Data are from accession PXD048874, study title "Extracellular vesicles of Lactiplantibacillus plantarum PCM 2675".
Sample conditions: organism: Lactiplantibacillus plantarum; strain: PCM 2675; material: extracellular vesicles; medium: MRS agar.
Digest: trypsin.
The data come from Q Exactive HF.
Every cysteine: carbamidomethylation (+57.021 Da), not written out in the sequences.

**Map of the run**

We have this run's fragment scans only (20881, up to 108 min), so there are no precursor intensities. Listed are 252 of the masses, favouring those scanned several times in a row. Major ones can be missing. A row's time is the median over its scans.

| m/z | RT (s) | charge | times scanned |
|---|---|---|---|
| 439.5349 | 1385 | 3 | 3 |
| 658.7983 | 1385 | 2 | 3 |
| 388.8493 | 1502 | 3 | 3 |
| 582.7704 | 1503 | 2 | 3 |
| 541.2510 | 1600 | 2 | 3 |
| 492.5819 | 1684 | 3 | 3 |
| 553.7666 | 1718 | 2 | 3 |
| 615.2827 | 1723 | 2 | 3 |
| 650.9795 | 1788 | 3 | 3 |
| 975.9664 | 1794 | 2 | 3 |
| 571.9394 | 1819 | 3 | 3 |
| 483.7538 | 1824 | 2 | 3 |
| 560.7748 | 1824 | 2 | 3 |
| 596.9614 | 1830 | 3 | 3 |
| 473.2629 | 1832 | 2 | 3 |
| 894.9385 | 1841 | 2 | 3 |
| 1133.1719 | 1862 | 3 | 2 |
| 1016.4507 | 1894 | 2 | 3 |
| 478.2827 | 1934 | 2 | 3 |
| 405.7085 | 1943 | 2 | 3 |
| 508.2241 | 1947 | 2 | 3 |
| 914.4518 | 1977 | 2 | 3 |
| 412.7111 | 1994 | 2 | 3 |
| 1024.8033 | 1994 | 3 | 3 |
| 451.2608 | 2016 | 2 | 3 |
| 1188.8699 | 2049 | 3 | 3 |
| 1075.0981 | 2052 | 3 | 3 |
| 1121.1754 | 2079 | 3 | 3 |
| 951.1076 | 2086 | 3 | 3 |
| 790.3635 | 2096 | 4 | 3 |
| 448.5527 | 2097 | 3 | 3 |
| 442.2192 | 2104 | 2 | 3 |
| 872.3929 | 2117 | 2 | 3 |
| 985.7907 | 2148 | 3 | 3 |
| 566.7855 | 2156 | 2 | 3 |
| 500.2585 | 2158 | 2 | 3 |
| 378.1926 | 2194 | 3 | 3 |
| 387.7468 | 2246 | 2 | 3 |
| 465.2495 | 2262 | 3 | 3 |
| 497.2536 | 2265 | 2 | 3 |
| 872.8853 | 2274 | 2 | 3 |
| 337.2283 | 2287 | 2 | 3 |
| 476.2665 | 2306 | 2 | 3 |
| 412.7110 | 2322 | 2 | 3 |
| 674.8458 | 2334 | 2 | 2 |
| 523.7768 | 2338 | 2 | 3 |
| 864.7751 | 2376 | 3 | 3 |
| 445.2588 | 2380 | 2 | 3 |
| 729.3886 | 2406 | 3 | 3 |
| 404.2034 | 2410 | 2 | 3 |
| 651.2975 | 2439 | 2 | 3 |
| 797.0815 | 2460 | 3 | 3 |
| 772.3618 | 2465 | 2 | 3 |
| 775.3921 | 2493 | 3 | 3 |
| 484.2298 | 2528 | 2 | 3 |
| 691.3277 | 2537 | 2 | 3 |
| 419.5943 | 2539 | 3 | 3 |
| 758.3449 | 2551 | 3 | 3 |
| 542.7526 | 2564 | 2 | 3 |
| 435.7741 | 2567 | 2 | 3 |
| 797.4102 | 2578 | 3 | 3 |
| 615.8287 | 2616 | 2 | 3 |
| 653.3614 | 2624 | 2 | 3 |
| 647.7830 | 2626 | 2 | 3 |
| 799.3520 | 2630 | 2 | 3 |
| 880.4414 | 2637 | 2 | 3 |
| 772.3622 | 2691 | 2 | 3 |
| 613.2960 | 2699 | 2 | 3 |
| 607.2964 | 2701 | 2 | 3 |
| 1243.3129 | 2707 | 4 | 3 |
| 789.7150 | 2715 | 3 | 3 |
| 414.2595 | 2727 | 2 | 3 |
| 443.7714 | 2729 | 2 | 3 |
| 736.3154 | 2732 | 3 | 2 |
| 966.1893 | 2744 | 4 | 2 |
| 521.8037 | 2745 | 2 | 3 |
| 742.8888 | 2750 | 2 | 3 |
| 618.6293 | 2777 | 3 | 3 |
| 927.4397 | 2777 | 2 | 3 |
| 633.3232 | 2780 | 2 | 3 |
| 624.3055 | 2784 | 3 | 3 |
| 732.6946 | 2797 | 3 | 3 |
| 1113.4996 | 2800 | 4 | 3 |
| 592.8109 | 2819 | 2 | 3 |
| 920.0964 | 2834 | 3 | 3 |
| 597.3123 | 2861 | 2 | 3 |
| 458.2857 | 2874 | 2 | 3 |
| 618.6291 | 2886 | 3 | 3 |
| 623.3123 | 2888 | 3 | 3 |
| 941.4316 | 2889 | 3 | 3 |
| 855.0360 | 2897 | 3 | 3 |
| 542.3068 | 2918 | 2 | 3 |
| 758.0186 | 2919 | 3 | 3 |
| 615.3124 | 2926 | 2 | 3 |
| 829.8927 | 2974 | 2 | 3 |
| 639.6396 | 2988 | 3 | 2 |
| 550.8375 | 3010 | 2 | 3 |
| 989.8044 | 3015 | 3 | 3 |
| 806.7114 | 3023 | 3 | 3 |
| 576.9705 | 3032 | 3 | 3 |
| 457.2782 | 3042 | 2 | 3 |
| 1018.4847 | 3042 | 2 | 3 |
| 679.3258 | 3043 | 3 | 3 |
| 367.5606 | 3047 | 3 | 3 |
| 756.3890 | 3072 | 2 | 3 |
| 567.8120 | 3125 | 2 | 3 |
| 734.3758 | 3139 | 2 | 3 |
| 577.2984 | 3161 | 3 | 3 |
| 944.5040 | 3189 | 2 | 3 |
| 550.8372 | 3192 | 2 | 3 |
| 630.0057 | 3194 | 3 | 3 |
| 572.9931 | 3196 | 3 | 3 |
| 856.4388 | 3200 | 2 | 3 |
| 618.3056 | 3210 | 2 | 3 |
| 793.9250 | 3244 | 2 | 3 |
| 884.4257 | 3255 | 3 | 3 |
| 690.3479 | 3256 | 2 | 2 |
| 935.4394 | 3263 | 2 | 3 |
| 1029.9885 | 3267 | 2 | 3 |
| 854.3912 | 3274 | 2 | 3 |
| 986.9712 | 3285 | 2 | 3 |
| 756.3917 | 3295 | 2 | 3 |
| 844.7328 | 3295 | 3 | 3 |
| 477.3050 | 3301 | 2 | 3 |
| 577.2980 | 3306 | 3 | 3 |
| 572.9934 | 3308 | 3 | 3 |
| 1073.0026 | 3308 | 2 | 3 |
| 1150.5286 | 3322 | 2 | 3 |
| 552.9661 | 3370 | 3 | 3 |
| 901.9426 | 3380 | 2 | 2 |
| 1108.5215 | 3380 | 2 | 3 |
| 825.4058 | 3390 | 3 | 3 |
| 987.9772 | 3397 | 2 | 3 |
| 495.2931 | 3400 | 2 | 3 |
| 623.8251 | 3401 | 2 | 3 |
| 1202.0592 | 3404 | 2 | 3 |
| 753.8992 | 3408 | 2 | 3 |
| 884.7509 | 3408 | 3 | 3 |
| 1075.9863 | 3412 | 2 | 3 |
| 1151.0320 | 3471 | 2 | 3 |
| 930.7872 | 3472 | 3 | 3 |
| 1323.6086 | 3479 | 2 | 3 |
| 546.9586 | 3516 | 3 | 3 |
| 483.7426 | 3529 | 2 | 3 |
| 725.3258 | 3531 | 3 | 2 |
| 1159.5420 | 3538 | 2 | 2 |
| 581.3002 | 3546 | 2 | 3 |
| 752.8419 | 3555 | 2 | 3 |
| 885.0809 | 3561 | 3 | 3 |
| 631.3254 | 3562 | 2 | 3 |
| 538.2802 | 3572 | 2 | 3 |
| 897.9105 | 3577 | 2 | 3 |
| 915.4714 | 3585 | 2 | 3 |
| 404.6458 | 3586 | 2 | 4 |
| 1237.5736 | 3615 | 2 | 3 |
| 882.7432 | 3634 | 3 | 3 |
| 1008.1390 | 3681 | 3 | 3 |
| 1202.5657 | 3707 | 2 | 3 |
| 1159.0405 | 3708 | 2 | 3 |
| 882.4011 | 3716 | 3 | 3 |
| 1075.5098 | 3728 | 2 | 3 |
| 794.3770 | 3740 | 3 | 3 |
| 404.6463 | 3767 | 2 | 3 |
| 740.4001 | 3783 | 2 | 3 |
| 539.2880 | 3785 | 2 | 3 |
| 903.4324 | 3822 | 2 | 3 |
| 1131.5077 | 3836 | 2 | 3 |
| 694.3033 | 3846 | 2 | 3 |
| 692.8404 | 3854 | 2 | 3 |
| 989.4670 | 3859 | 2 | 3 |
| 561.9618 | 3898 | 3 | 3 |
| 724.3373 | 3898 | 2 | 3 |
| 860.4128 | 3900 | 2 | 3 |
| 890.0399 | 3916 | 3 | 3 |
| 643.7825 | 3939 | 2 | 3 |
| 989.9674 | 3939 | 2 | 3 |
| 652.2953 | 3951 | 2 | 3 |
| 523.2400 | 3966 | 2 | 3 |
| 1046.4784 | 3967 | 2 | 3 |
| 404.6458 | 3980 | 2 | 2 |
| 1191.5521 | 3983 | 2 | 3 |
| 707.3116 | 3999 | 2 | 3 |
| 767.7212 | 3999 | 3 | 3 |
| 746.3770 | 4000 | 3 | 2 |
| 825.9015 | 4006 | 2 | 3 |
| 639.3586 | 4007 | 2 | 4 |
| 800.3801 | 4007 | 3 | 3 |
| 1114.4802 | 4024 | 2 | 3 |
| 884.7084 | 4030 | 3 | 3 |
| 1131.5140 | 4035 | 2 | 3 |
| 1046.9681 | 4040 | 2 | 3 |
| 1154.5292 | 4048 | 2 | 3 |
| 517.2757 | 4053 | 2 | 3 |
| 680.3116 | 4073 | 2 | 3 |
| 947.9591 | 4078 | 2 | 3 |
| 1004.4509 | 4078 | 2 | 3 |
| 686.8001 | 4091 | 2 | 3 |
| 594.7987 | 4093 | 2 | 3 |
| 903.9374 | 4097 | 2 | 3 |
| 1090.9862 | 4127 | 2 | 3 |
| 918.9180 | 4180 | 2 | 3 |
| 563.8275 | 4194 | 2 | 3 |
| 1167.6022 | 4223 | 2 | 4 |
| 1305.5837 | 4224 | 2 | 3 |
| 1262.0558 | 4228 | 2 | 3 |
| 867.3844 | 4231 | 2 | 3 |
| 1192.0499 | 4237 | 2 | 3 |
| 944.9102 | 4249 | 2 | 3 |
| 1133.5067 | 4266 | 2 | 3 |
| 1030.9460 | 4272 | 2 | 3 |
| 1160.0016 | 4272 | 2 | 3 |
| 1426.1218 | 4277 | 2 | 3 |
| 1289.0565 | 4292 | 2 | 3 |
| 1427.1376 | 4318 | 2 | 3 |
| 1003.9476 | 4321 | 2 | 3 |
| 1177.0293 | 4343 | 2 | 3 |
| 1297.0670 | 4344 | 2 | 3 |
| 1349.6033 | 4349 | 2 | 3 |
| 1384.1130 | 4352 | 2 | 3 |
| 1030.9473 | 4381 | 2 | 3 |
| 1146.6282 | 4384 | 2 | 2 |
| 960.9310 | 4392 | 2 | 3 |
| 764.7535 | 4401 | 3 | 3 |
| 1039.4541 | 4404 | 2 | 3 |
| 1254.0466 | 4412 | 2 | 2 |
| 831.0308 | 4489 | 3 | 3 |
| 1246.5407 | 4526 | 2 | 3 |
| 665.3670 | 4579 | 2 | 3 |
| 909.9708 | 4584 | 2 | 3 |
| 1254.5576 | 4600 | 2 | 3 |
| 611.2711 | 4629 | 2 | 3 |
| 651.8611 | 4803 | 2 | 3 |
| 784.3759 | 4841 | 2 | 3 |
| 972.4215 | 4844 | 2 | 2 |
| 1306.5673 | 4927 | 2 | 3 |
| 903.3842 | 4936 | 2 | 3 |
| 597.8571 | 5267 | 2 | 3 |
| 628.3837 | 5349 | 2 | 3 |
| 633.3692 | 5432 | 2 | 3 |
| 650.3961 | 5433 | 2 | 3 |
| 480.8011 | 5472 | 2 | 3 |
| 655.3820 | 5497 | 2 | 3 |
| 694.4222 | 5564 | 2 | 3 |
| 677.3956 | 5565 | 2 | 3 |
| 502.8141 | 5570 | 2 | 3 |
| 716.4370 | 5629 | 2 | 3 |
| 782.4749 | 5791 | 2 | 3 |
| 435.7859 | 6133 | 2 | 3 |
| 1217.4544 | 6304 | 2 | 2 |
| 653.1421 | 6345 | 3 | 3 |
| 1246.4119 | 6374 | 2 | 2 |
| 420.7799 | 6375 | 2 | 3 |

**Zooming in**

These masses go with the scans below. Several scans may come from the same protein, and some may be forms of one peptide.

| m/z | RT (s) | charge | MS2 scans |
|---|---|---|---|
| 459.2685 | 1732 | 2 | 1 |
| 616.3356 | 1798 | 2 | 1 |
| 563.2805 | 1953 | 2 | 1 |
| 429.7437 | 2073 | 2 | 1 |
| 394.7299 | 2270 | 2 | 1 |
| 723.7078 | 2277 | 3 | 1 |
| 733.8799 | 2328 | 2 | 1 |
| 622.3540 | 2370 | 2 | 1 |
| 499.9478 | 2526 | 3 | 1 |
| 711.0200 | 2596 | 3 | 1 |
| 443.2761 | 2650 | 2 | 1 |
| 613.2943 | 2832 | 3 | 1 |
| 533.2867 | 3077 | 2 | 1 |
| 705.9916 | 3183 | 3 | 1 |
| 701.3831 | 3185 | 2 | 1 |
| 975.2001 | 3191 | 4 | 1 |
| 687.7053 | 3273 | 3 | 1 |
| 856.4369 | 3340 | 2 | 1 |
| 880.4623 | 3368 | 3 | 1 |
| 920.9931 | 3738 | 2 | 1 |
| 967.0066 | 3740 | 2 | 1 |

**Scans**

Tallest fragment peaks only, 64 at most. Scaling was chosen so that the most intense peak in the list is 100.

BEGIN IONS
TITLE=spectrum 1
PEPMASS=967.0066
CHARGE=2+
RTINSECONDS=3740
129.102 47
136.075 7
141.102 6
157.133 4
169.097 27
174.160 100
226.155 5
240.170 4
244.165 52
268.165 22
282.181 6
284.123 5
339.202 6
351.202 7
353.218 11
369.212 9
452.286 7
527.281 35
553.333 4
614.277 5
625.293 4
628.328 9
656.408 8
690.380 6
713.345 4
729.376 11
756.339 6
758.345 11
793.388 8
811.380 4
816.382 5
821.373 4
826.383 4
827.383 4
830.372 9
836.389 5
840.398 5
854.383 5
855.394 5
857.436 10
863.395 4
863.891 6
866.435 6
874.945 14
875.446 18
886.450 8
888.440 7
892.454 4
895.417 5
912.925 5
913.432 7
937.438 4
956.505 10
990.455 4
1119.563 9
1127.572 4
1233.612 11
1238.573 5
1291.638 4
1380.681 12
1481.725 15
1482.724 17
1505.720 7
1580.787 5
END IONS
Hits: {"ALPAVTFNYVQTTPADPK": "99%"}
Protein: LPXTG cell wall anchor domain-containing protein (JH395_11365, A0AAX1K866, Lactiplantibacillus plantarum)
What each peak is: 244.17 is y2, 527.28 is y5, 628.33 is y6, 729.38 is y7, 857.44 is y8, 956.51 is y9, 1119.56 is y10, 1233.61 is y11, 1380.68 is y12, 1481.73 is y13, 1580.79 is y14, 874.95 is y16^2, 282.18 is b3, 353.22 is b4, 452.29 is b5, 553.33 is b6, 129.10 is y1-H2O, 226.16 is y2-H2O, 866.44 is y16-NH3^2, 157.13 is a2, 268.17 is int. PAV, 284.12 is int. PAD, 369.21 is int. PAVT, 136.08 is Y immonium, 875.45 is y16^2 iso1, 1482.72 is y13 iso1

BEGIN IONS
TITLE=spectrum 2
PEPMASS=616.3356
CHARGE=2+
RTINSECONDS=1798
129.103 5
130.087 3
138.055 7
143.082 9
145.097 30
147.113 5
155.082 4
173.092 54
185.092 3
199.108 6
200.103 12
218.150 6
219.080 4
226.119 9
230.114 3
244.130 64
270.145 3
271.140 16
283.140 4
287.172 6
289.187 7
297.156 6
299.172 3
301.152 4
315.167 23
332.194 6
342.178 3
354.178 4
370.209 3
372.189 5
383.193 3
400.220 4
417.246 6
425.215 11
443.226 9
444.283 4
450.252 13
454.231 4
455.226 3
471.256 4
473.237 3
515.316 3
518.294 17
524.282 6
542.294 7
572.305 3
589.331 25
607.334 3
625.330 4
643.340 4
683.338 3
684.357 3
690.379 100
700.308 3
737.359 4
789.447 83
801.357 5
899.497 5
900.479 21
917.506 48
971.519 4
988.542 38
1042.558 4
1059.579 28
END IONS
Hits: {"TAAAQVTATQAAK": "99%"}
Protein: LPXTG cell wall anchor domain-containing protein (JH395_11365, A0AAX1K866, Lactiplantibacillus plantarum)
What each peak is: 147.11 is y1, 218.15 is y2, 289.19 is y3, 417.25 is y4, 518.29 is y5, 589.33 is y6, 690.38 is y7, 789.45 is y8, 917.51 is y9, 988.54 is y10, 1059.58 is y11, 173.09 is b2, 244.13 is b3, 315.17 is b4, 443.23 is b5, 542.29 is b6, 643.34 is b7, 129.10 is y1-H2O, 130.09 is y1-NH3, 400.22 is y4-NH3, 572.31 is y6-NH3, 899.50 is y9-H2O, 900.48 is y9-NH3, 450.25 is y9-H2O^2, 971.52 is y10-NH3, 1042.56 is y11-NH3, 155.08 is b2-H2O, 226.12 is b3-H2O, 297.16 is b4-H2O, 425.22 is b5-H2O, 524.28 is b6-H2O, 625.33 is b7-H2O, 145.10 is a2, 287.17 is a4, 607.33 is precursor-H2O^2, 143.08 is int. AA, 200.10 is int. AQ, 230.11 is int. TQ, 271.14 is int. AAQ, 283.14 is int. ATQ-H2O, 299.17 is int. AQV, 301.15 is int. ATQ, 342.18 is int. AAAQ, 370.21 is int. AAQV, 372.19 is int. ATQA

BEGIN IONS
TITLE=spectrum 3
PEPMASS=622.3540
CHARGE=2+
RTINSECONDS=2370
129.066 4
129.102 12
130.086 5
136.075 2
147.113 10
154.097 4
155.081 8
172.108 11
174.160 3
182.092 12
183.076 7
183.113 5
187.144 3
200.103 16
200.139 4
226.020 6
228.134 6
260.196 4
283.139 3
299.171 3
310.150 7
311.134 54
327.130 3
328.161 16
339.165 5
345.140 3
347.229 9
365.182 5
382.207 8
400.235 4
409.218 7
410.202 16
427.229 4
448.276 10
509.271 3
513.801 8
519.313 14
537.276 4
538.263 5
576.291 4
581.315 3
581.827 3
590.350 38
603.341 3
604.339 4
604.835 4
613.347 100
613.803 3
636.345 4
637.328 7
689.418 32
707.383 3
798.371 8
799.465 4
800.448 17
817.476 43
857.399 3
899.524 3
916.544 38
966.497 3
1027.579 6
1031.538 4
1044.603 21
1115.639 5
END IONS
Hits: {"QAQVQVAATSLK": "99%"}
Protein: LPXTG cell wall anchor domain-containing protein (JH395_11365, A0AAX1K866, Lactiplantibacillus plantarum)
What each peak is: 147.11 is y1, 260.20 is y2, 347.23 is y3, 448.28 is y4, 519.31 is y5, 590.35 is y6, 689.42 is y7, 817.48 is y8, 916.54 is y9, 1044.60 is y10, 1115.64 is y11, 200.10 is b2, 328.16 is b3, 427.23 is b4, 129.10 is y1-H2O, 130.09 is y1-NH3, 799.47 is y8-H2O, 800.45 is y8-NH3, 400.24 is y8-H2O^2, 899.52 is y9-NH3, 1027.58 is y10-NH3, 513.80 is y10-H2O^2, 182.09 is b2-H2O, 183.08 is b2-NH3, 310.15 is b3-H2O, 311.13 is b3-NH3, 409.22 is b4-H2O, 410.20 is b4-NH3, 537.28 is b5-H2O, 538.26 is b5-NH3, 636.35 is b6-H2O, 637.33 is b6-NH3, 707.38 is b7-H2O, 966.50 is b10-H2O, 172.11 is a2, 613.35 is precursor-H2O^2, 200.14 is int. QV-CO, 228.13 is int. QV, 299.17 is int. AQV

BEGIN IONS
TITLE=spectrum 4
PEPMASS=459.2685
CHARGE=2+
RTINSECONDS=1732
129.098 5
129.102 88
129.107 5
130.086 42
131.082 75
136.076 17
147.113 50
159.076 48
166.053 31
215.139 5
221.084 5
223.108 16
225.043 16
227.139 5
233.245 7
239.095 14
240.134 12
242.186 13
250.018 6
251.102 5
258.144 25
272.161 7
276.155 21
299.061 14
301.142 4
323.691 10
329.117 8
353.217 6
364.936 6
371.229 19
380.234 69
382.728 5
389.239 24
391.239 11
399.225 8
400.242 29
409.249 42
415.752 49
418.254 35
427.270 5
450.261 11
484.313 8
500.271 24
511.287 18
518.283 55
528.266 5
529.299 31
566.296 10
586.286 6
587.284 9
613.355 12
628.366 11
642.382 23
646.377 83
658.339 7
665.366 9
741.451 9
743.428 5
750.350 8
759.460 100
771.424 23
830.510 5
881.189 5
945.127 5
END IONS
Hits: {"SALKEIEK": "99%"}
Protein: Ribosome-recycling factor (frr, Q88VJ7, Lactiplantibacillus plantarum)
What each peak is: 147.11 is y1, 276.16 is y2, 389.24 is y3, 518.28 is y4, 646.38 is y5, 323.69 is y5^2, 759.46 is y6, 380.23 is y6^2, 415.75 is y7^2, 159.08 is b2, 272.16 is b3, 529.30 is b5, 642.38 is b6, 771.42 is b7, 129.10 is y1-H2O, 130.09 is y1-NH3, 258.14 is y2-H2O, 371.23 is y3-H2O, 500.27 is y4-H2O, 628.37 is y5-H2O, 741.45 is y6-H2O, 511.29 is b5-H2O, 131.08 is a2, 743.43 is a7, 450.26 is precursor-H2O^2, 242.19 is int. LK, 484.31 is int. LKEI

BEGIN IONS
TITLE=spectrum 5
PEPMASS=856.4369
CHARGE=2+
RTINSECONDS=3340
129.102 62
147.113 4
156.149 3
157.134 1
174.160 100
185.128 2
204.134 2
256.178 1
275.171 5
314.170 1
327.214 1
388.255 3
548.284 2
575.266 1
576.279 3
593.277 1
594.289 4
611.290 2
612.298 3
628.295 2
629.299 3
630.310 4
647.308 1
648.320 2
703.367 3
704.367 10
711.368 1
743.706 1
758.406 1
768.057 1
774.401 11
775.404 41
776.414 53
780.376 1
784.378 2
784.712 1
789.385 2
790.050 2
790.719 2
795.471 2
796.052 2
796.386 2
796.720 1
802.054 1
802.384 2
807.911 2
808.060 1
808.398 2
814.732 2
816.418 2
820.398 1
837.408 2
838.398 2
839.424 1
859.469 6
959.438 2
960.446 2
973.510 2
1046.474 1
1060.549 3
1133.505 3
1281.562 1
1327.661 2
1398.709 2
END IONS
Hits: none found

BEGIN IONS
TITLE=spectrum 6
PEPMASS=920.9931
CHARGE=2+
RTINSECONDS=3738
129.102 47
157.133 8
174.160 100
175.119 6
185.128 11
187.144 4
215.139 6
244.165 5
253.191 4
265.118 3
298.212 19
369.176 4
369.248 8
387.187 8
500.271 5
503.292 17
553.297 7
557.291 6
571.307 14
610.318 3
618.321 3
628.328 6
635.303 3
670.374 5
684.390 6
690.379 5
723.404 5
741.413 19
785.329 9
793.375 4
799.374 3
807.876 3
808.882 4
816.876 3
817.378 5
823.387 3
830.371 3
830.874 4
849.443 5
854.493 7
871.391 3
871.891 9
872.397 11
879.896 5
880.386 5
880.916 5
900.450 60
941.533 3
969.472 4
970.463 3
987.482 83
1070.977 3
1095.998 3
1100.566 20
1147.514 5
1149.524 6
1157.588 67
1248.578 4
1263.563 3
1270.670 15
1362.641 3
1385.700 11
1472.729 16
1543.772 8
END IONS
Hits: {"AILASDLGISPANDGSAIR": "99%"}
Protein: Ribosome-recycling factor (frr, Q88VJ7, Lactiplantibacillus plantarum)
What each peak is: 175.12 is y1, 503.29 is y5, 618.32 is y6, 900.45 is y9, 987.48 is y10, 1100.57 is y11, 1157.59 is y12, 1270.67 is y13, 1385.70 is y14, 1472.73 is y15, 1543.77 is y16, 185.13 is b2, 298.21 is b3, 369.25 is b4, 571.31 is b6, 684.39 is b7, 741.41 is b8, 854.49 is b9, 941.53 is b10, 969.47 is y10-H2O, 970.46 is y10-NH3, 553.30 is b6-H2O, 723.40 is b8-H2O, 157.13 is a2, 387.19 is int. LASD

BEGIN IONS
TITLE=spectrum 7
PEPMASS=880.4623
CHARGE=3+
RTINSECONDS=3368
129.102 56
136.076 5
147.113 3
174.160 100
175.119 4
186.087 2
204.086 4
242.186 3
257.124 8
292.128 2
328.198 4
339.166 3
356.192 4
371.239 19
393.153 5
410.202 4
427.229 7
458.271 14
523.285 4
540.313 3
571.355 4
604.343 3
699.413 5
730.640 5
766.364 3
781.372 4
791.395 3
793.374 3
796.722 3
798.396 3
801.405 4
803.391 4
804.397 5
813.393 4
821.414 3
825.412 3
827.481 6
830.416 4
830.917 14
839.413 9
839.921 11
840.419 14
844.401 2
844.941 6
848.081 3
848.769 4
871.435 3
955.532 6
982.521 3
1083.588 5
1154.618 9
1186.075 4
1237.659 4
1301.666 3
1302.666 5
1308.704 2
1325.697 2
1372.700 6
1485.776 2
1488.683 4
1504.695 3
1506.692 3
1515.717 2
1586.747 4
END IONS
Hits: {"AANVALTQAQGQLAM(ox)AQQQQLSPVR via the M+1 peak": "98%"}
Protein: LPXTG cell wall anchor domain-containing protein (JH395_11365, A0AAX1K866, Lactiplantibacillus plantarum)
What each peak is: 175.12 is y1, 371.24 is y3, 458.27 is y4, 571.36 is y5, 699.41 is y6, 955.53 is y8, 1083.59 is y9, 1154.62 is y10, 1301.67 is y11, 1372.70 is y12, 1485.78 is y13, 257.12 is b3, 356.19 is b4, 427.23 is b5, 540.31 is b6, 1237.66 is y11-CH4SO, 1308.70 is y12-CH4SO, 339.17 is b4-NH3, 410.20 is b5-NH3, 523.29 is b6-NH3, 328.20 is a4, 1302.67 is y11 iso1

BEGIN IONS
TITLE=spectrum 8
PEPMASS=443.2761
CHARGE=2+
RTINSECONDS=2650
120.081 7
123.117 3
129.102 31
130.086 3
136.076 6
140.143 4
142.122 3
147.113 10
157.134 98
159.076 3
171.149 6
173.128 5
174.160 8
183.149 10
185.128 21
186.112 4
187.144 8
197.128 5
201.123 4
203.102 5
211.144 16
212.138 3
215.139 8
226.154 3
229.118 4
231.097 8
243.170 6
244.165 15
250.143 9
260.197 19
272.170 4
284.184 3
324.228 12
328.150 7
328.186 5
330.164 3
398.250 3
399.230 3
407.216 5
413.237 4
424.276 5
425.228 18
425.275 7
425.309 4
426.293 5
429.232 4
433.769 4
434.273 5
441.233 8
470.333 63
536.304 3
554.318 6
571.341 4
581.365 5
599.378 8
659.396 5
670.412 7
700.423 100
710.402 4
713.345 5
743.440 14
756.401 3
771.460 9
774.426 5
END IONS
Hits: {"AITEPILK via the M+1 peak": "98%"}
Protein: Ribosome-recycling factor (frr, Q88VJ7, Lactiplantibacillus plantarum)
What each peak is: 147.11 is y1, 260.20 is y2, 470.33 is y4, 599.38 is y5, 700.42 is y6, 185.13 is b2, 129.10 is y1-H2O, 130.09 is y1-NH3, 243.17 is y2-NH3, 581.37 is y5-H2O, 398.25 is y7-H2O^2, 157.13 is a2, 433.77 is precursor-H2O^2, 183.15 is int. PI-CO, 187.14 is int. IT-CO, 197.13 is int. IT-H2O, 203.10 is int. TE-CO, 211.14 is int. PI, 215.14 is int. IT, 231.10 is int. TE, 324.23 is int. PIL, 328.15 is int. TEP, 441.23 is int. ITEP, 434.27 is precursor-H2O^2 iso1

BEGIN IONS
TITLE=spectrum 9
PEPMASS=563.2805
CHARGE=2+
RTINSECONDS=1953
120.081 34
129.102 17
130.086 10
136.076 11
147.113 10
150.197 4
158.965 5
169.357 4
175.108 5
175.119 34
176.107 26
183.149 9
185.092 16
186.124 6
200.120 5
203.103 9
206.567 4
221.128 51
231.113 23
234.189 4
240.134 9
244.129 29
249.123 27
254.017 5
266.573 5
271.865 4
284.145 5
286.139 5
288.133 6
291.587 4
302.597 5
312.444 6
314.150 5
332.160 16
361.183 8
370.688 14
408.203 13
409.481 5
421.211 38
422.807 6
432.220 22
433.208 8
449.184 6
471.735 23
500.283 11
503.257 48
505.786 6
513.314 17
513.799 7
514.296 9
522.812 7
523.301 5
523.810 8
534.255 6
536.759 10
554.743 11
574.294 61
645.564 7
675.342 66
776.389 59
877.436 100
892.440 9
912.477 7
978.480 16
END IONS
Hits: {"FTTTTAAAADR": "99%"}
Protein: LPXTG cell wall anchor domain-containing protein (JH395_11365, A0AAX1K866, Lactiplantibacillus plantarum)
What each peak is: 175.12 is y1, 361.18 is y3, 432.22 is y4, 503.26 is y5, 574.29 is y6, 675.34 is y7, 776.39 is y8, 877.44 is y9, 978.48 is y10, 249.12 is b2, 231.11 is b2-H2O, 332.16 is b3-H2O, 433.21 is b4-H2O, 534.26 is b5-H2O, 221.13 is a2, 175.11 is int. TT-CO, 185.09 is int. TT-H2O, 203.10 is int. TT, 244.13 is int. TAA, 120.08 is F immonium

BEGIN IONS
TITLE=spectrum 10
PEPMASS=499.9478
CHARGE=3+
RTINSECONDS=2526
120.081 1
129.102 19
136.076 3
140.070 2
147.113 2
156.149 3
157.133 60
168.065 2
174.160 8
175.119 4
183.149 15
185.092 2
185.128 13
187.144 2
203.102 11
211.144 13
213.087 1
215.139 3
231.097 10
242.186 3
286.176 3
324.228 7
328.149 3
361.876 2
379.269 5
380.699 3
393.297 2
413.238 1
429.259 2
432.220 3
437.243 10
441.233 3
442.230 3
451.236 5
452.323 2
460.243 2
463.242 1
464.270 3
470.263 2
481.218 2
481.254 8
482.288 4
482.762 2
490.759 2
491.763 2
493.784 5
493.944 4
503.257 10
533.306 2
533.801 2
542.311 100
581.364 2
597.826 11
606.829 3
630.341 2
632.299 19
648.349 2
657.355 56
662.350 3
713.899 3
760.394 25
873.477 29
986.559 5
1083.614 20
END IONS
Hits: {"AITEPILKEAQER": "99%"}
Protein: Ribosome-recycling factor (frr, Q88VJ7, Lactiplantibacillus plantarum)
What each peak is: 175.12 is y1, 432.22 is y3, 503.26 is y4, 632.30 is y5, 760.39 is y6, 380.70 is y6^2, 873.48 is y7, 437.24 is y7^2, 986.56 is y8, 493.78 is y8^2, 1083.61 is y9, 542.31 is y9^2, 606.83 is y10^2, 657.36 is y11^2, 713.90 is y12^2, 185.13 is b2, 286.18 is b3, 533.31 is y9-H2O^2, 597.83 is y10-H2O^2, 648.35 is y11-H2O^2, 157.13 is a2, 493.94 is precursor-H2O^3, 183.15 is int. PI-CO, 187.14 is int. IT-CO, 203.10 is int. TE-CO, 211.14 is int. PI, 213.09 is int. TE-H2O, 215.14 is int. IT, 231.10 is int. TE, 242.19 is int. LK, 324.23 is int. PIL, 328.15 is int. TEP, 441.23 is int. ITEP, 452.32 is int. PILK, 581.36 is int. PILKE

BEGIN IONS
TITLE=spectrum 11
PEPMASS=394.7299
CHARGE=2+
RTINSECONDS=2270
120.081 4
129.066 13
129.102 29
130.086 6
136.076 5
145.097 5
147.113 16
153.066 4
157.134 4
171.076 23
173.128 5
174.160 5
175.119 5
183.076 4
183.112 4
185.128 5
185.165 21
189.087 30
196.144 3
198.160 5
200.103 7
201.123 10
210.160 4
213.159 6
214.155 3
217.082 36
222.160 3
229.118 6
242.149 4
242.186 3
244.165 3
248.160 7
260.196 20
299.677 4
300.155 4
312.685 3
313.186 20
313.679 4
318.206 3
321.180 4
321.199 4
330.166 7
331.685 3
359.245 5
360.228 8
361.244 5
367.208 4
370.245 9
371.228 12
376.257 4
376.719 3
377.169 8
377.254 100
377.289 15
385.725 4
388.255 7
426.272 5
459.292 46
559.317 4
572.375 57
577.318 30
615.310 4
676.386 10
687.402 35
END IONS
Hits: {"TDLAQLK": "98%"}
Protein: LPXTG cell wall anchor domain-containing protein (JH395_11365, A0AAX1K866, Lactiplantibacillus plantarum)
What each peak is: 147.11 is y1, 260.20 is y2, 388.26 is y3, 459.29 is y4, 572.38 is y5, 687.40 is y6, 217.08 is b2, 330.17 is b3, 129.10 is y1-H2O, 130.09 is y1-NH3, 242.19 is y2-H2O, 370.25 is y3-H2O, 371.23 is y3-NH3, 189.09 is a2, 385.73 is precursor-H2O^2, 300.16 is int. DLA, 313.19 is int. LAQ, 426.27 is int. LAQL

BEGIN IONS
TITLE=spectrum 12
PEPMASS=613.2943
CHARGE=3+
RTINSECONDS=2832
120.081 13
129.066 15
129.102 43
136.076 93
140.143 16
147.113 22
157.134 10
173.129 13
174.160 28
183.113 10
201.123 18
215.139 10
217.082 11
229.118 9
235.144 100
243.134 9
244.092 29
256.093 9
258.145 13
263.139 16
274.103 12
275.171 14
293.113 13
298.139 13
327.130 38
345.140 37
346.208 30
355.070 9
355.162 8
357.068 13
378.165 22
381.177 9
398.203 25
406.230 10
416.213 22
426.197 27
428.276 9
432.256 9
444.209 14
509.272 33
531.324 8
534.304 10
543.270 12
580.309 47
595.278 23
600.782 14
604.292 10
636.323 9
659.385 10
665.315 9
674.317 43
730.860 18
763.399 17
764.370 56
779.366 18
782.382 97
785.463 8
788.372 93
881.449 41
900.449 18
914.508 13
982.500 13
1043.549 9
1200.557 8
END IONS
Hits: {"YVDLFDNAHTNAATGTK": "99%"}
Protein: LPXTG cell wall anchor domain-containing protein (JH395_11365, A0AAX1K866, Lactiplantibacillus plantarum)
What each peak is: 147.11 is y1, 406.23 is y4, 763.40 is y8, 900.45 is y9, 543.27 is y11^2, 1200.56 is y12, 600.78 is y12^2, 674.32 is y13^2, 730.86 is y14^2, 788.37 is y15^2, 263.14 is b2, 378.17 is b3, 129.10 is y1-H2O, 665.32 is y13-H2O^2, 779.37 is y15-H2O^2, 235.14 is a2, 120.08 is F immonium, 136.08 is Y immonium

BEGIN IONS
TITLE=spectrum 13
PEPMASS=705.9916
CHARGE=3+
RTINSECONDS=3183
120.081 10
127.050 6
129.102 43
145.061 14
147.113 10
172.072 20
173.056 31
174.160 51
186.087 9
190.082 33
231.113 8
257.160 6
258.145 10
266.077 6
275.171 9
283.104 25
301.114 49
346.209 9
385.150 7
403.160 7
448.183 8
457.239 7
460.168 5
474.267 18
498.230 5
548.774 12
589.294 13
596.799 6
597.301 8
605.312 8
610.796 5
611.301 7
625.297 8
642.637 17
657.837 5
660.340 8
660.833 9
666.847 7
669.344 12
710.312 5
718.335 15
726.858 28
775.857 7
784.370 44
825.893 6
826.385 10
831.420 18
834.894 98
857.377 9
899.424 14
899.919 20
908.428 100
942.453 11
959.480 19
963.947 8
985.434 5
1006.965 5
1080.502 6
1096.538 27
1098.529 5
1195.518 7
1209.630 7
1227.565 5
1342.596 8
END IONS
Hits: {"DGQFTDDQLHQLEDQAQK": "99%"}
Protein: Ribosome-recycling factor (frr, Q88VJ7, Lactiplantibacillus plantarum)
What each peak is: 147.11 is y1, 275.17 is y2, 346.21 is y3, 474.27 is y4, 589.29 is y5, 718.34 is y6, 831.42 is y7, 959.48 is y8, 1096.54 is y9, 548.77 is y9^2, 1209.63 is y10, 605.31 is y10^2, 669.34 is y11^2, 726.86 is y12^2, 784.37 is y13^2, 834.89 is y14^2, 908.43 is y15^2, 173.06 is b2, 301.11 is b3, 448.18 is b4, 985.43 is b17^2, 129.10 is y1-H2O, 257.16 is y2-H2O, 258.15 is y2-NH3, 457.24 is y4-NH3, 942.45 is y8-NH3, 596.80 is y10-NH3^2, 660.34 is y11-H2O^2, 660.83 is y11-NH3^2, 775.86 is y13-NH3^2, 825.89 is y14-H2O^2, 826.39 is y14-NH3^2, 899.42 is y15-H2O^2, 899.92 is y15-NH3^2, 963.95 is y16-NH3^2, 283.10 is b3-H2O, 145.06 is a2, 186.09 is int. GQ, 460.17 is int. TDDQ, 120.08 is F immonium, 597.30 is y10-NH3^2 iso1

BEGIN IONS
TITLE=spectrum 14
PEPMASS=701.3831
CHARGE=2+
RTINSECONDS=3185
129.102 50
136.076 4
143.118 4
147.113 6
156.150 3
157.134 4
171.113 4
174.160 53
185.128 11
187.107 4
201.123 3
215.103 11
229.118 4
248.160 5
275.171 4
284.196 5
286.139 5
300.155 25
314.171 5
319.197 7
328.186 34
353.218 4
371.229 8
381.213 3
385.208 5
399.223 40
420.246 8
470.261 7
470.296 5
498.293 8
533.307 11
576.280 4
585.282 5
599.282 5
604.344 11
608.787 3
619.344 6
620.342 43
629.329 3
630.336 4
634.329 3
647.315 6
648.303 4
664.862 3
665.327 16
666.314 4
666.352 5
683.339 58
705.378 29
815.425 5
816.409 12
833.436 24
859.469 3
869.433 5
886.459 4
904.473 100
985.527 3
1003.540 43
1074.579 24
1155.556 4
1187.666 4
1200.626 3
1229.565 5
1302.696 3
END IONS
Hits: {"VDLAVAQGDLTATK": "99%"}
Protein: LPXTG cell wall anchor domain-containing protein (JH395_11365, A0AAX1K866, Lactiplantibacillus plantarum)
What each peak is: 147.11 is y1, 248.16 is y2, 319.20 is y3, 420.25 is y4, 705.38 is y7, 833.44 is y8, 904.47 is y9, 1003.54 is y10, 1074.58 is y11, 1187.67 is y12, 1302.70 is y13, 215.10 is b2, 328.19 is b3, 399.22 is b4, 498.29 is b5, 869.43 is b9, 129.10 is y1-H2O, 815.43 is y8-H2O, 816.41 is y8-NH3, 886.46 is y9-H2O, 985.53 is y10-H2O, 381.21 is b4-H2O, 187.11 is a2, 371.23 is a4, 470.30 is a5, 143.12 is int. AV-CO, 157.13 is int. LA-CO, 171.11 is int. AV, 185.13 is int. LA, 201.12 is int. DL-CO, 229.12 is int. DL, 284.20 is int. LAV, 286.14 is int. GDL, 300.16 is int. DLA

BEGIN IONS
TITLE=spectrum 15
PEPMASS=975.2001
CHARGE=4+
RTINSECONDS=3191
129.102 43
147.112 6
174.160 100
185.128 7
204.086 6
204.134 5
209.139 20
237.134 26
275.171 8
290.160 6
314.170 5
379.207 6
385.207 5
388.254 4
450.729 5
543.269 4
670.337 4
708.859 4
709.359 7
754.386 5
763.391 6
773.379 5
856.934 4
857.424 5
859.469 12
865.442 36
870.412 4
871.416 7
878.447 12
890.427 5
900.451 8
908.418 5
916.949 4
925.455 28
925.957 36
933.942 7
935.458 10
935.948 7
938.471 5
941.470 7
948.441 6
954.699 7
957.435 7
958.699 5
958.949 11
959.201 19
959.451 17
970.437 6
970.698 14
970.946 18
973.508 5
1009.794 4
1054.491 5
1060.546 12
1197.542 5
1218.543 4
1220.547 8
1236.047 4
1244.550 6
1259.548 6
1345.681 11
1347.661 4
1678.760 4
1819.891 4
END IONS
Hits: {"HVAAFEVDNAGM(ox)TEAQQDKYVDLFDNAHTNAATGTK via the M+2 peak": "80%", "HVAAFEVDNAGM(ox)TEAQQDKYVDLFDN(deam)AHTNAATGTK via the M+1 peak": "5%", "another sequence or form": "15%"}
Deamidation and a 13C precursor both add about 1 Da.
Protein: LPXTG cell wall anchor domain-containing protein (JH395_11365, A0AAX1K866, Lactiplantibacillus plantarum)
What each peak is for the first candidate: 147.11 is y1, 763.39 is y8, 900.45 is y9, 450.73 is y9^2, 543.27 is y11^2, 1009.79 is y28^3, 1220.55 is y34^3, 237.13 is b2, 379.21 is b4, 754.39 is b7, 1054.49 is b10, 1218.54 is b22^2, 129.10 is y1-H2O, 290.16 is b3-H2O, 209.14 is a2, 958.70 is precursor-CH4SO^4, 970.44 is precursor-NH3^4, 958.95 is precursor-CH4SO^4 iso1, 959.20 is precursor-CH4SO^4 iso2, 959.45 is precursor-CH4SO^4 iso3

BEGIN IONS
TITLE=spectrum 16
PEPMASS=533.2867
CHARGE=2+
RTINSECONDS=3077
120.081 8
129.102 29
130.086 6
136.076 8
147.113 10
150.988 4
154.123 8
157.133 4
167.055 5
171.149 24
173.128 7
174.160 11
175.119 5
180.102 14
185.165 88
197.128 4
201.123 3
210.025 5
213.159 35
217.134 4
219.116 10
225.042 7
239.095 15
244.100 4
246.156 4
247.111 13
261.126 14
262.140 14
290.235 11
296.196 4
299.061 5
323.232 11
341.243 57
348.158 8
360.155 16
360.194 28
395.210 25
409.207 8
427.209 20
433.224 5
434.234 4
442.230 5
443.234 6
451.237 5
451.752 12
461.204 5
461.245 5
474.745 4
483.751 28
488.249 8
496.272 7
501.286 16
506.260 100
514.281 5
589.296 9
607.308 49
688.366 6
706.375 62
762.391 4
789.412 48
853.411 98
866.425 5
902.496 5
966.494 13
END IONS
Hits: {"VLM(ox)VTPFDK": "99%"}
Protein: Ribosome-recycling factor (frr, Q88VJ7, Lactiplantibacillus plantarum)
What each peak is: 147.11 is y1, 262.14 is y2, 409.21 is y3, 506.26 is y4, 607.31 is y5, 706.38 is y6, 853.41 is y7, 427.21 is y7^2, 966.49 is y8, 483.75 is y8^2, 213.16 is b2, 360.19 is b3, 129.10 is y1-H2O, 130.09 is y1-NH3, 488.25 is y4-H2O, 589.30 is y5-H2O, 688.37 is y6-H2O, 789.41 is y7-CH4SO, 395.21 is y7-CH4SO^2, 902.50 is y8-CH4SO, 451.75 is y8-CH4SO^2, 474.75 is y8-H2O^2, 296.20 is b3-CH4SO, 185.17 is a2, 501.29 is precursor-CH4SO^2, 173.13 is int. VT-CO, 201.12 is int. VT, 219.12 is int. M(ox)V-CO, 247.11 is int. M(ox)V, 261.13 is int. LM(ox), 348.16 is int. M(ox)VT, 360.16 is int. PFD, 461.20 is int. TPFD, 461.25 is int. LM(ox)VT, 120.08 is F immonium

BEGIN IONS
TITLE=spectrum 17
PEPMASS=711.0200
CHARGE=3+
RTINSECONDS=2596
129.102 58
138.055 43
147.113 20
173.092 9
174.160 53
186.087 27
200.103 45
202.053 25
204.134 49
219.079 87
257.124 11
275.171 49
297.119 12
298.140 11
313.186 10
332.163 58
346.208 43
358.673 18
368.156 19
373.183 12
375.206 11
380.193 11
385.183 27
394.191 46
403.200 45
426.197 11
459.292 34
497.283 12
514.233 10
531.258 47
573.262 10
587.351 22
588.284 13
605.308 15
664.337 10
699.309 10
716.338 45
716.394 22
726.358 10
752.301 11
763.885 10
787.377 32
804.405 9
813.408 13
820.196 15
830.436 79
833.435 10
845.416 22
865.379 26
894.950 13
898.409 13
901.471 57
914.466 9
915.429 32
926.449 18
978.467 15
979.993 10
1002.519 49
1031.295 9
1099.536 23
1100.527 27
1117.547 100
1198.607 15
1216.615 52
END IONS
Hits: {"AM(ox)LAQGQAQVDTANEQLAAGK": "99%"}
Protein: LPXTG cell wall anchor domain-containing protein (JH395_11365, A0AAX1K866, Lactiplantibacillus plantarum)
What each peak is: 147.11 is y1, 204.13 is y2, 275.17 is y3, 346.21 is y4, 459.29 is y5, 587.35 is y6, 716.39 is y7, 830.44 is y8, 901.47 is y9, 1002.52 is y10, 1117.55 is y11, 1216.62 is y12, 219.08 is b2, 332.16 is b3, 403.20 is b4, 531.26 is b5, 588.28 is b6, 716.34 is b7, 787.38 is b8, 915.43 is b9, 129.10 is y1-H2O, 813.41 is y8-NH3, 1099.54 is y11-H2O, 1100.53 is y11-NH3, 1198.61 is y12-H2O, 514.23 is b5-NH3, 699.31 is b7-NH3, 898.41 is b9-NH3, 375.21 is a4, 173.09 is int. TA, 186.09 is int. QG, 200.10 is int. AQ, 257.12 is int. AQG, 313.19 is int. LAQ, 385.18 is int. AQGQ

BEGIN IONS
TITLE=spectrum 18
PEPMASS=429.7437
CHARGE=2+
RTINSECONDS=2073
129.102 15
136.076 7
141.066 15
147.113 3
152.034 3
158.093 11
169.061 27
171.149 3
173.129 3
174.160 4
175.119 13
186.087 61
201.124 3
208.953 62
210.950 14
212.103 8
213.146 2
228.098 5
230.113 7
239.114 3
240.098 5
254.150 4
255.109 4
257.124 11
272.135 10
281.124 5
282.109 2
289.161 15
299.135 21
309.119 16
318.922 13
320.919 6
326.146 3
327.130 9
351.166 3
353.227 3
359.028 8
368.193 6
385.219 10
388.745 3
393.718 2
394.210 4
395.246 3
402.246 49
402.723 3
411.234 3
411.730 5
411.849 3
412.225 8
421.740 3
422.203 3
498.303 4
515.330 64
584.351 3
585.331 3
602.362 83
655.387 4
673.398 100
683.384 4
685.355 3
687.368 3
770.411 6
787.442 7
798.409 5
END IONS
Hits: {"ANASLLNR": "99%"}
Protein: Ribosome-recycling factor (frr, Q88VJ7, Lactiplantibacillus plantarum)
What each peak is: 175.12 is y1, 289.16 is y2, 402.25 is y3, 515.33 is y4, 602.36 is y5, 673.40 is y6, 787.44 is y7, 186.09 is b2, 257.12 is b3, 272.14 is y2-NH3, 385.22 is y3-NH3, 498.30 is y4-NH3, 584.35 is y5-H2O, 585.33 is y5-NH3, 655.39 is y6-H2O, 770.41 is y7-NH3, 169.06 is b2-NH3, 239.11 is b3-H2O, 240.10 is b3-NH3, 326.15 is b4-H2O, 327.13 is b4-NH3, 158.09 is a2, 173.13 is int. SL-CO, 201.12 is int. SL

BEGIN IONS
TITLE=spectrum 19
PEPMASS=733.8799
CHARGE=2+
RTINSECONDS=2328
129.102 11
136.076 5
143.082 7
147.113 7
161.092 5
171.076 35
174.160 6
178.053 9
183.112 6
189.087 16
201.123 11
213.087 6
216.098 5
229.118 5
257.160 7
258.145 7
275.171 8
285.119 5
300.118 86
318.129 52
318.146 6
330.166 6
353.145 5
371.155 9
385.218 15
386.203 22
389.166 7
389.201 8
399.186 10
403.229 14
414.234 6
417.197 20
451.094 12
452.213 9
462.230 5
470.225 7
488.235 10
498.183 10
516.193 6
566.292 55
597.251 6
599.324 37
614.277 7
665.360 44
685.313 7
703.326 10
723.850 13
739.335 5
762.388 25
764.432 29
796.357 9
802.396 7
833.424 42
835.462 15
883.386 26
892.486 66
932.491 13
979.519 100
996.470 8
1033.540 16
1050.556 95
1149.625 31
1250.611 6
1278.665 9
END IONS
Hits: {"STEVASGAVVYQQK": "99%"}
Protein: Bis(5'-nucleosyl)-tetraphosphatase [asymmetrical] (OOJ94_04625, A0AAX6LC05, Lactiplantibacillus pentosus)
What each peak is: 147.11 is y1, 275.17 is y2, 403.23 is y3, 566.29 is y4, 665.36 is y5, 764.43 is y6, 835.46 is y7, 892.49 is y8, 979.52 is y9, 1050.56 is y10, 1149.63 is y11, 1278.67 is y12, 189.09 is b2, 318.13 is b3, 417.20 is b4, 488.24 is b5, 703.33 is b8, 802.40 is b9, 129.10 is y1-H2O, 257.16 is y2-H2O, 258.15 is y2-NH3, 385.22 is y3-H2O, 386.20 is y3-NH3, 171.08 is b2-H2O, 300.12 is b3-H2O, 399.19 is b4-H2O, 470.23 is b5-H2O, 614.28 is b7-H2O, 685.31 is b8-H2O, 161.09 is a2, 389.20 is a4, 201.12 is int. EV-CO, 216.10 is int. ASG, 229.12 is int. EV, 330.17 is int. TEV, 136.08 is Y immonium

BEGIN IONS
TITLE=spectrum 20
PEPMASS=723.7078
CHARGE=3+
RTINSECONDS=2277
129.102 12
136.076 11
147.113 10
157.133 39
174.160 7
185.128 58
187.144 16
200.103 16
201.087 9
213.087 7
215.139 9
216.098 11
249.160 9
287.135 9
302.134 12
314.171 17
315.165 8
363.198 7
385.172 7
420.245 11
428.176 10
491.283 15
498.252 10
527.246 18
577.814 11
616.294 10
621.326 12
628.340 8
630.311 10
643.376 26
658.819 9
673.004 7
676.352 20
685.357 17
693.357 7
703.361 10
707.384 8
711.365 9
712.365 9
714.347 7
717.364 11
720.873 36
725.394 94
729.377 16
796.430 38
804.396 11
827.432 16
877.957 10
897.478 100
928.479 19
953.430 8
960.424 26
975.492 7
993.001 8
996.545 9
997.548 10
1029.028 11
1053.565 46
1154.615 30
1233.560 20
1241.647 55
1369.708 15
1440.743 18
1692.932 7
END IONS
Hits: {"IAETTNVAQSTGVTAPHATATK": "99%"}
Protein: LPXTG cell wall anchor domain-containing protein (JH395_11365, A0AAX1K866, Lactiplantibacillus plantarum)
What each peak is: 147.11 is y1, 420.25 is y4, 491.28 is y5, 628.34 is y6, 725.39 is y7, 363.20 is y7^2, 796.43 is y8, 897.48 is y9, 996.55 is y10, 1053.57 is y11, 1154.62 is y12, 577.81 is y12^2, 1241.65 is y13, 621.33 is y13^2, 1369.71 is y14, 685.36 is y14^2, 1440.74 is y15, 720.87 is y15^2, 827.43 is y17^2, 877.96 is y18^2, 993.00 is y20^2, 185.13 is b2, 314.17 is b3, 630.31 is b6, 729.38 is b7, 928.48 is b9, 129.10 is y1-H2O, 707.38 is y7-H2O, 676.35 is y14-H2O^2, 498.25 is b5-H2O, 711.37 is b7-H2O, 157.13 is a2, 200.10 is int. AQ, 201.09 is int. AE, 216.10 is int. TN, 287.14 is int. AQS, 302.13 is int. AET, 315.17 is int. TNV, 997.55 is y10 iso1

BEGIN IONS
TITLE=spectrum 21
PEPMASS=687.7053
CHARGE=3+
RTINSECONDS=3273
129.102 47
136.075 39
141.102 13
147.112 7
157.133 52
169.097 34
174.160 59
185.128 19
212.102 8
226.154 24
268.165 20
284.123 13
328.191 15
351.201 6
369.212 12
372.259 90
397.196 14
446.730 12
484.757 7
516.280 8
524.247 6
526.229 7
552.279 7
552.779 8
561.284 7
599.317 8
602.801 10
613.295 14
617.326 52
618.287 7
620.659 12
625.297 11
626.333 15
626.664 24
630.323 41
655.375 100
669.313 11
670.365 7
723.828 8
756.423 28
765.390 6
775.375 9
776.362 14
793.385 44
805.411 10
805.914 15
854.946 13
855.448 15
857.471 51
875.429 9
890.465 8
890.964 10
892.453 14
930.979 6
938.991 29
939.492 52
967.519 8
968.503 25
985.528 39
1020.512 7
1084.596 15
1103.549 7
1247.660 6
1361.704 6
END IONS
Against scan 1, this peptide measures about 128.10 Da heavier. Moved by the same mass: that scan's y2 to 372.26 (y3 here), y5 to 655.38 (y6 here), y6 to 756.42 (y7 here), y7 to 857.47 (y8 here), y8 to 985.53 (y9 here).
Hits: {"ALPAVTFNYVQTTPADPKK": "99%"}
Protein: LPXTG cell wall anchor domain-containing protein (JH395_11365, A0AAX1K866, Lactiplantibacillus plantarum)
What each peak is: 147.11 is y1, 372.26 is y3, 655.38 is y6, 328.19 is y6^2, 756.42 is y7, 857.47 is y8, 985.53 is y9, 1084.60 is y10, 1247.66 is y11, 1361.70 is y12, 805.41 is y14^2, 854.95 is y15^2, 890.47 is y16^2, 938.99 is y17^2, 626.33 is y17^3, 185.13 is b2, 129.10 is y1-H2O, 967.52 is y9-H2O, 968.50 is y9-NH3, 484.76 is y9-NH3^2, 157.13 is a2, 141.10 is int. PA-CO, 169.10 is int. PA, 226.15 is int. PK, 268.17 is int. PAV, 284.12 is int. PAD, 369.21 is int. PAVT, 516.28 is int. PAVTF, 524.25 is int. FNYV, 526.23 is int. TFNY, 630.32 is int. PAVTFN, 136.08 is Y immonium, 626.66 is y17^3 iso1, 805.91 is y14^2 iso1, 855.45 is y15^2 iso1, 890.96 is y16^2 iso1, 939.49 is y17^2 iso1

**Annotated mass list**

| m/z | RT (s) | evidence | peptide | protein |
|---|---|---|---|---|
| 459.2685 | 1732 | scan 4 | SALKEIEK | frr |
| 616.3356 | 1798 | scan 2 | TAAAQVTATQAAK | LPXTG cell wall anchor domain-containing protein (A0AAX1K866) |
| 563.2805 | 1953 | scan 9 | FTTTTAAAADR | LPXTG cell wall anchor domain-containing protein (A0AAX1K866) |
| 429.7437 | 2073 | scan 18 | ANASLLNR | frr |
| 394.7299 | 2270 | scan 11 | TDLAQLK | LPXTG cell wall anchor domain-containing protein (A0AAX1K866) |
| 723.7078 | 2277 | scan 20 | IAETTNVAQSTGVTAPHATATK | LPXTG cell wall anchor domain-containing protein (A0AAX1K866) |
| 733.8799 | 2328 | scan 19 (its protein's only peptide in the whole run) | STEVASGAVVYQQK | Bis(5'-nucleosyl)-tetraphosphatase [asymmetrical] (A0AAX6LC05) (rests on one peptide) |
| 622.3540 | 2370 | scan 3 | QAQVQVAATSLK | LPXTG cell wall anchor domain-containing protein (A0AAX1K866) |
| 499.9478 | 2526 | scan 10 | AITEPILKEAQER | frr |
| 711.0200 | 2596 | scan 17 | AM(ox)LAQGQAQVDTANEQLAAGK | LPXTG cell wall anchor domain-containing protein (A0AAX1K866) |
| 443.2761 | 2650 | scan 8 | AITEPILK via the M+1 peak | frr |
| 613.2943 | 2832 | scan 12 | YVDLFDNAHTNAATGTK | LPXTG cell wall anchor domain-containing protein (A0AAX1K866) |
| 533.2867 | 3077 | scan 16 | VLM(ox)VTPFDK | frr |
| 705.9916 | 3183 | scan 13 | DGQFTDDQLHQLEDQAQK | frr |
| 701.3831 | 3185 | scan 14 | VDLAVAQGDLTATK | LPXTG cell wall anchor domain-containing protein (A0AAX1K866) |
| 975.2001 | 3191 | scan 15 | HVAAFEVDNAGM(ox)TEAQQDKYVDLFDNAHTNAATGTK via the M+2 peak (uncertain) | LPXTG cell wall anchor domain-containing protein (A0AAX1K866) |
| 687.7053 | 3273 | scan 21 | ALPAVTFNYVQTTPADPKK | LPXTG cell wall anchor domain-containing protein (A0AAX1K866) |
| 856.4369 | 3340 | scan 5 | no label | - |
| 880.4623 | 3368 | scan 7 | AANVALTQAQGQLAM(ox)AQQQQLSPVR via the M+1 peak | LPXTG cell wall anchor domain-containing protein (A0AAX1K866) |
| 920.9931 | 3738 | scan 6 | AILASDLGISPANDGSAIR | frr |
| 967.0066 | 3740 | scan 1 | ALPAVTFNYVQTTPADPK | LPXTG cell wall anchor domain-containing protein (A0AAX1K866) |

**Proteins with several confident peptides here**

- Scans 1, 2, 3, 7, 9, 11, 12, 14, 15, 17, 20 and 21: 12 peptides of LPXTG cell wall anchor domain-containing protein (JH395_11365, A0AAX1K866, Lactiplantibacillus plantarum). These scans cover residues 446-500, 554-590, 599-611, 660-680, 688-694, 702-715 and 726-758 of its 834 residues.
- Scans 4, 6, 8, 10, 13, 16 and 18: 7 peptides of Ribosome-recycling factor (frr, Q88VJ7, Lactiplantibacillus plantarum). These scans cover residues 2-14, 34-41, 66-101 and 147-164 of its 187 residues.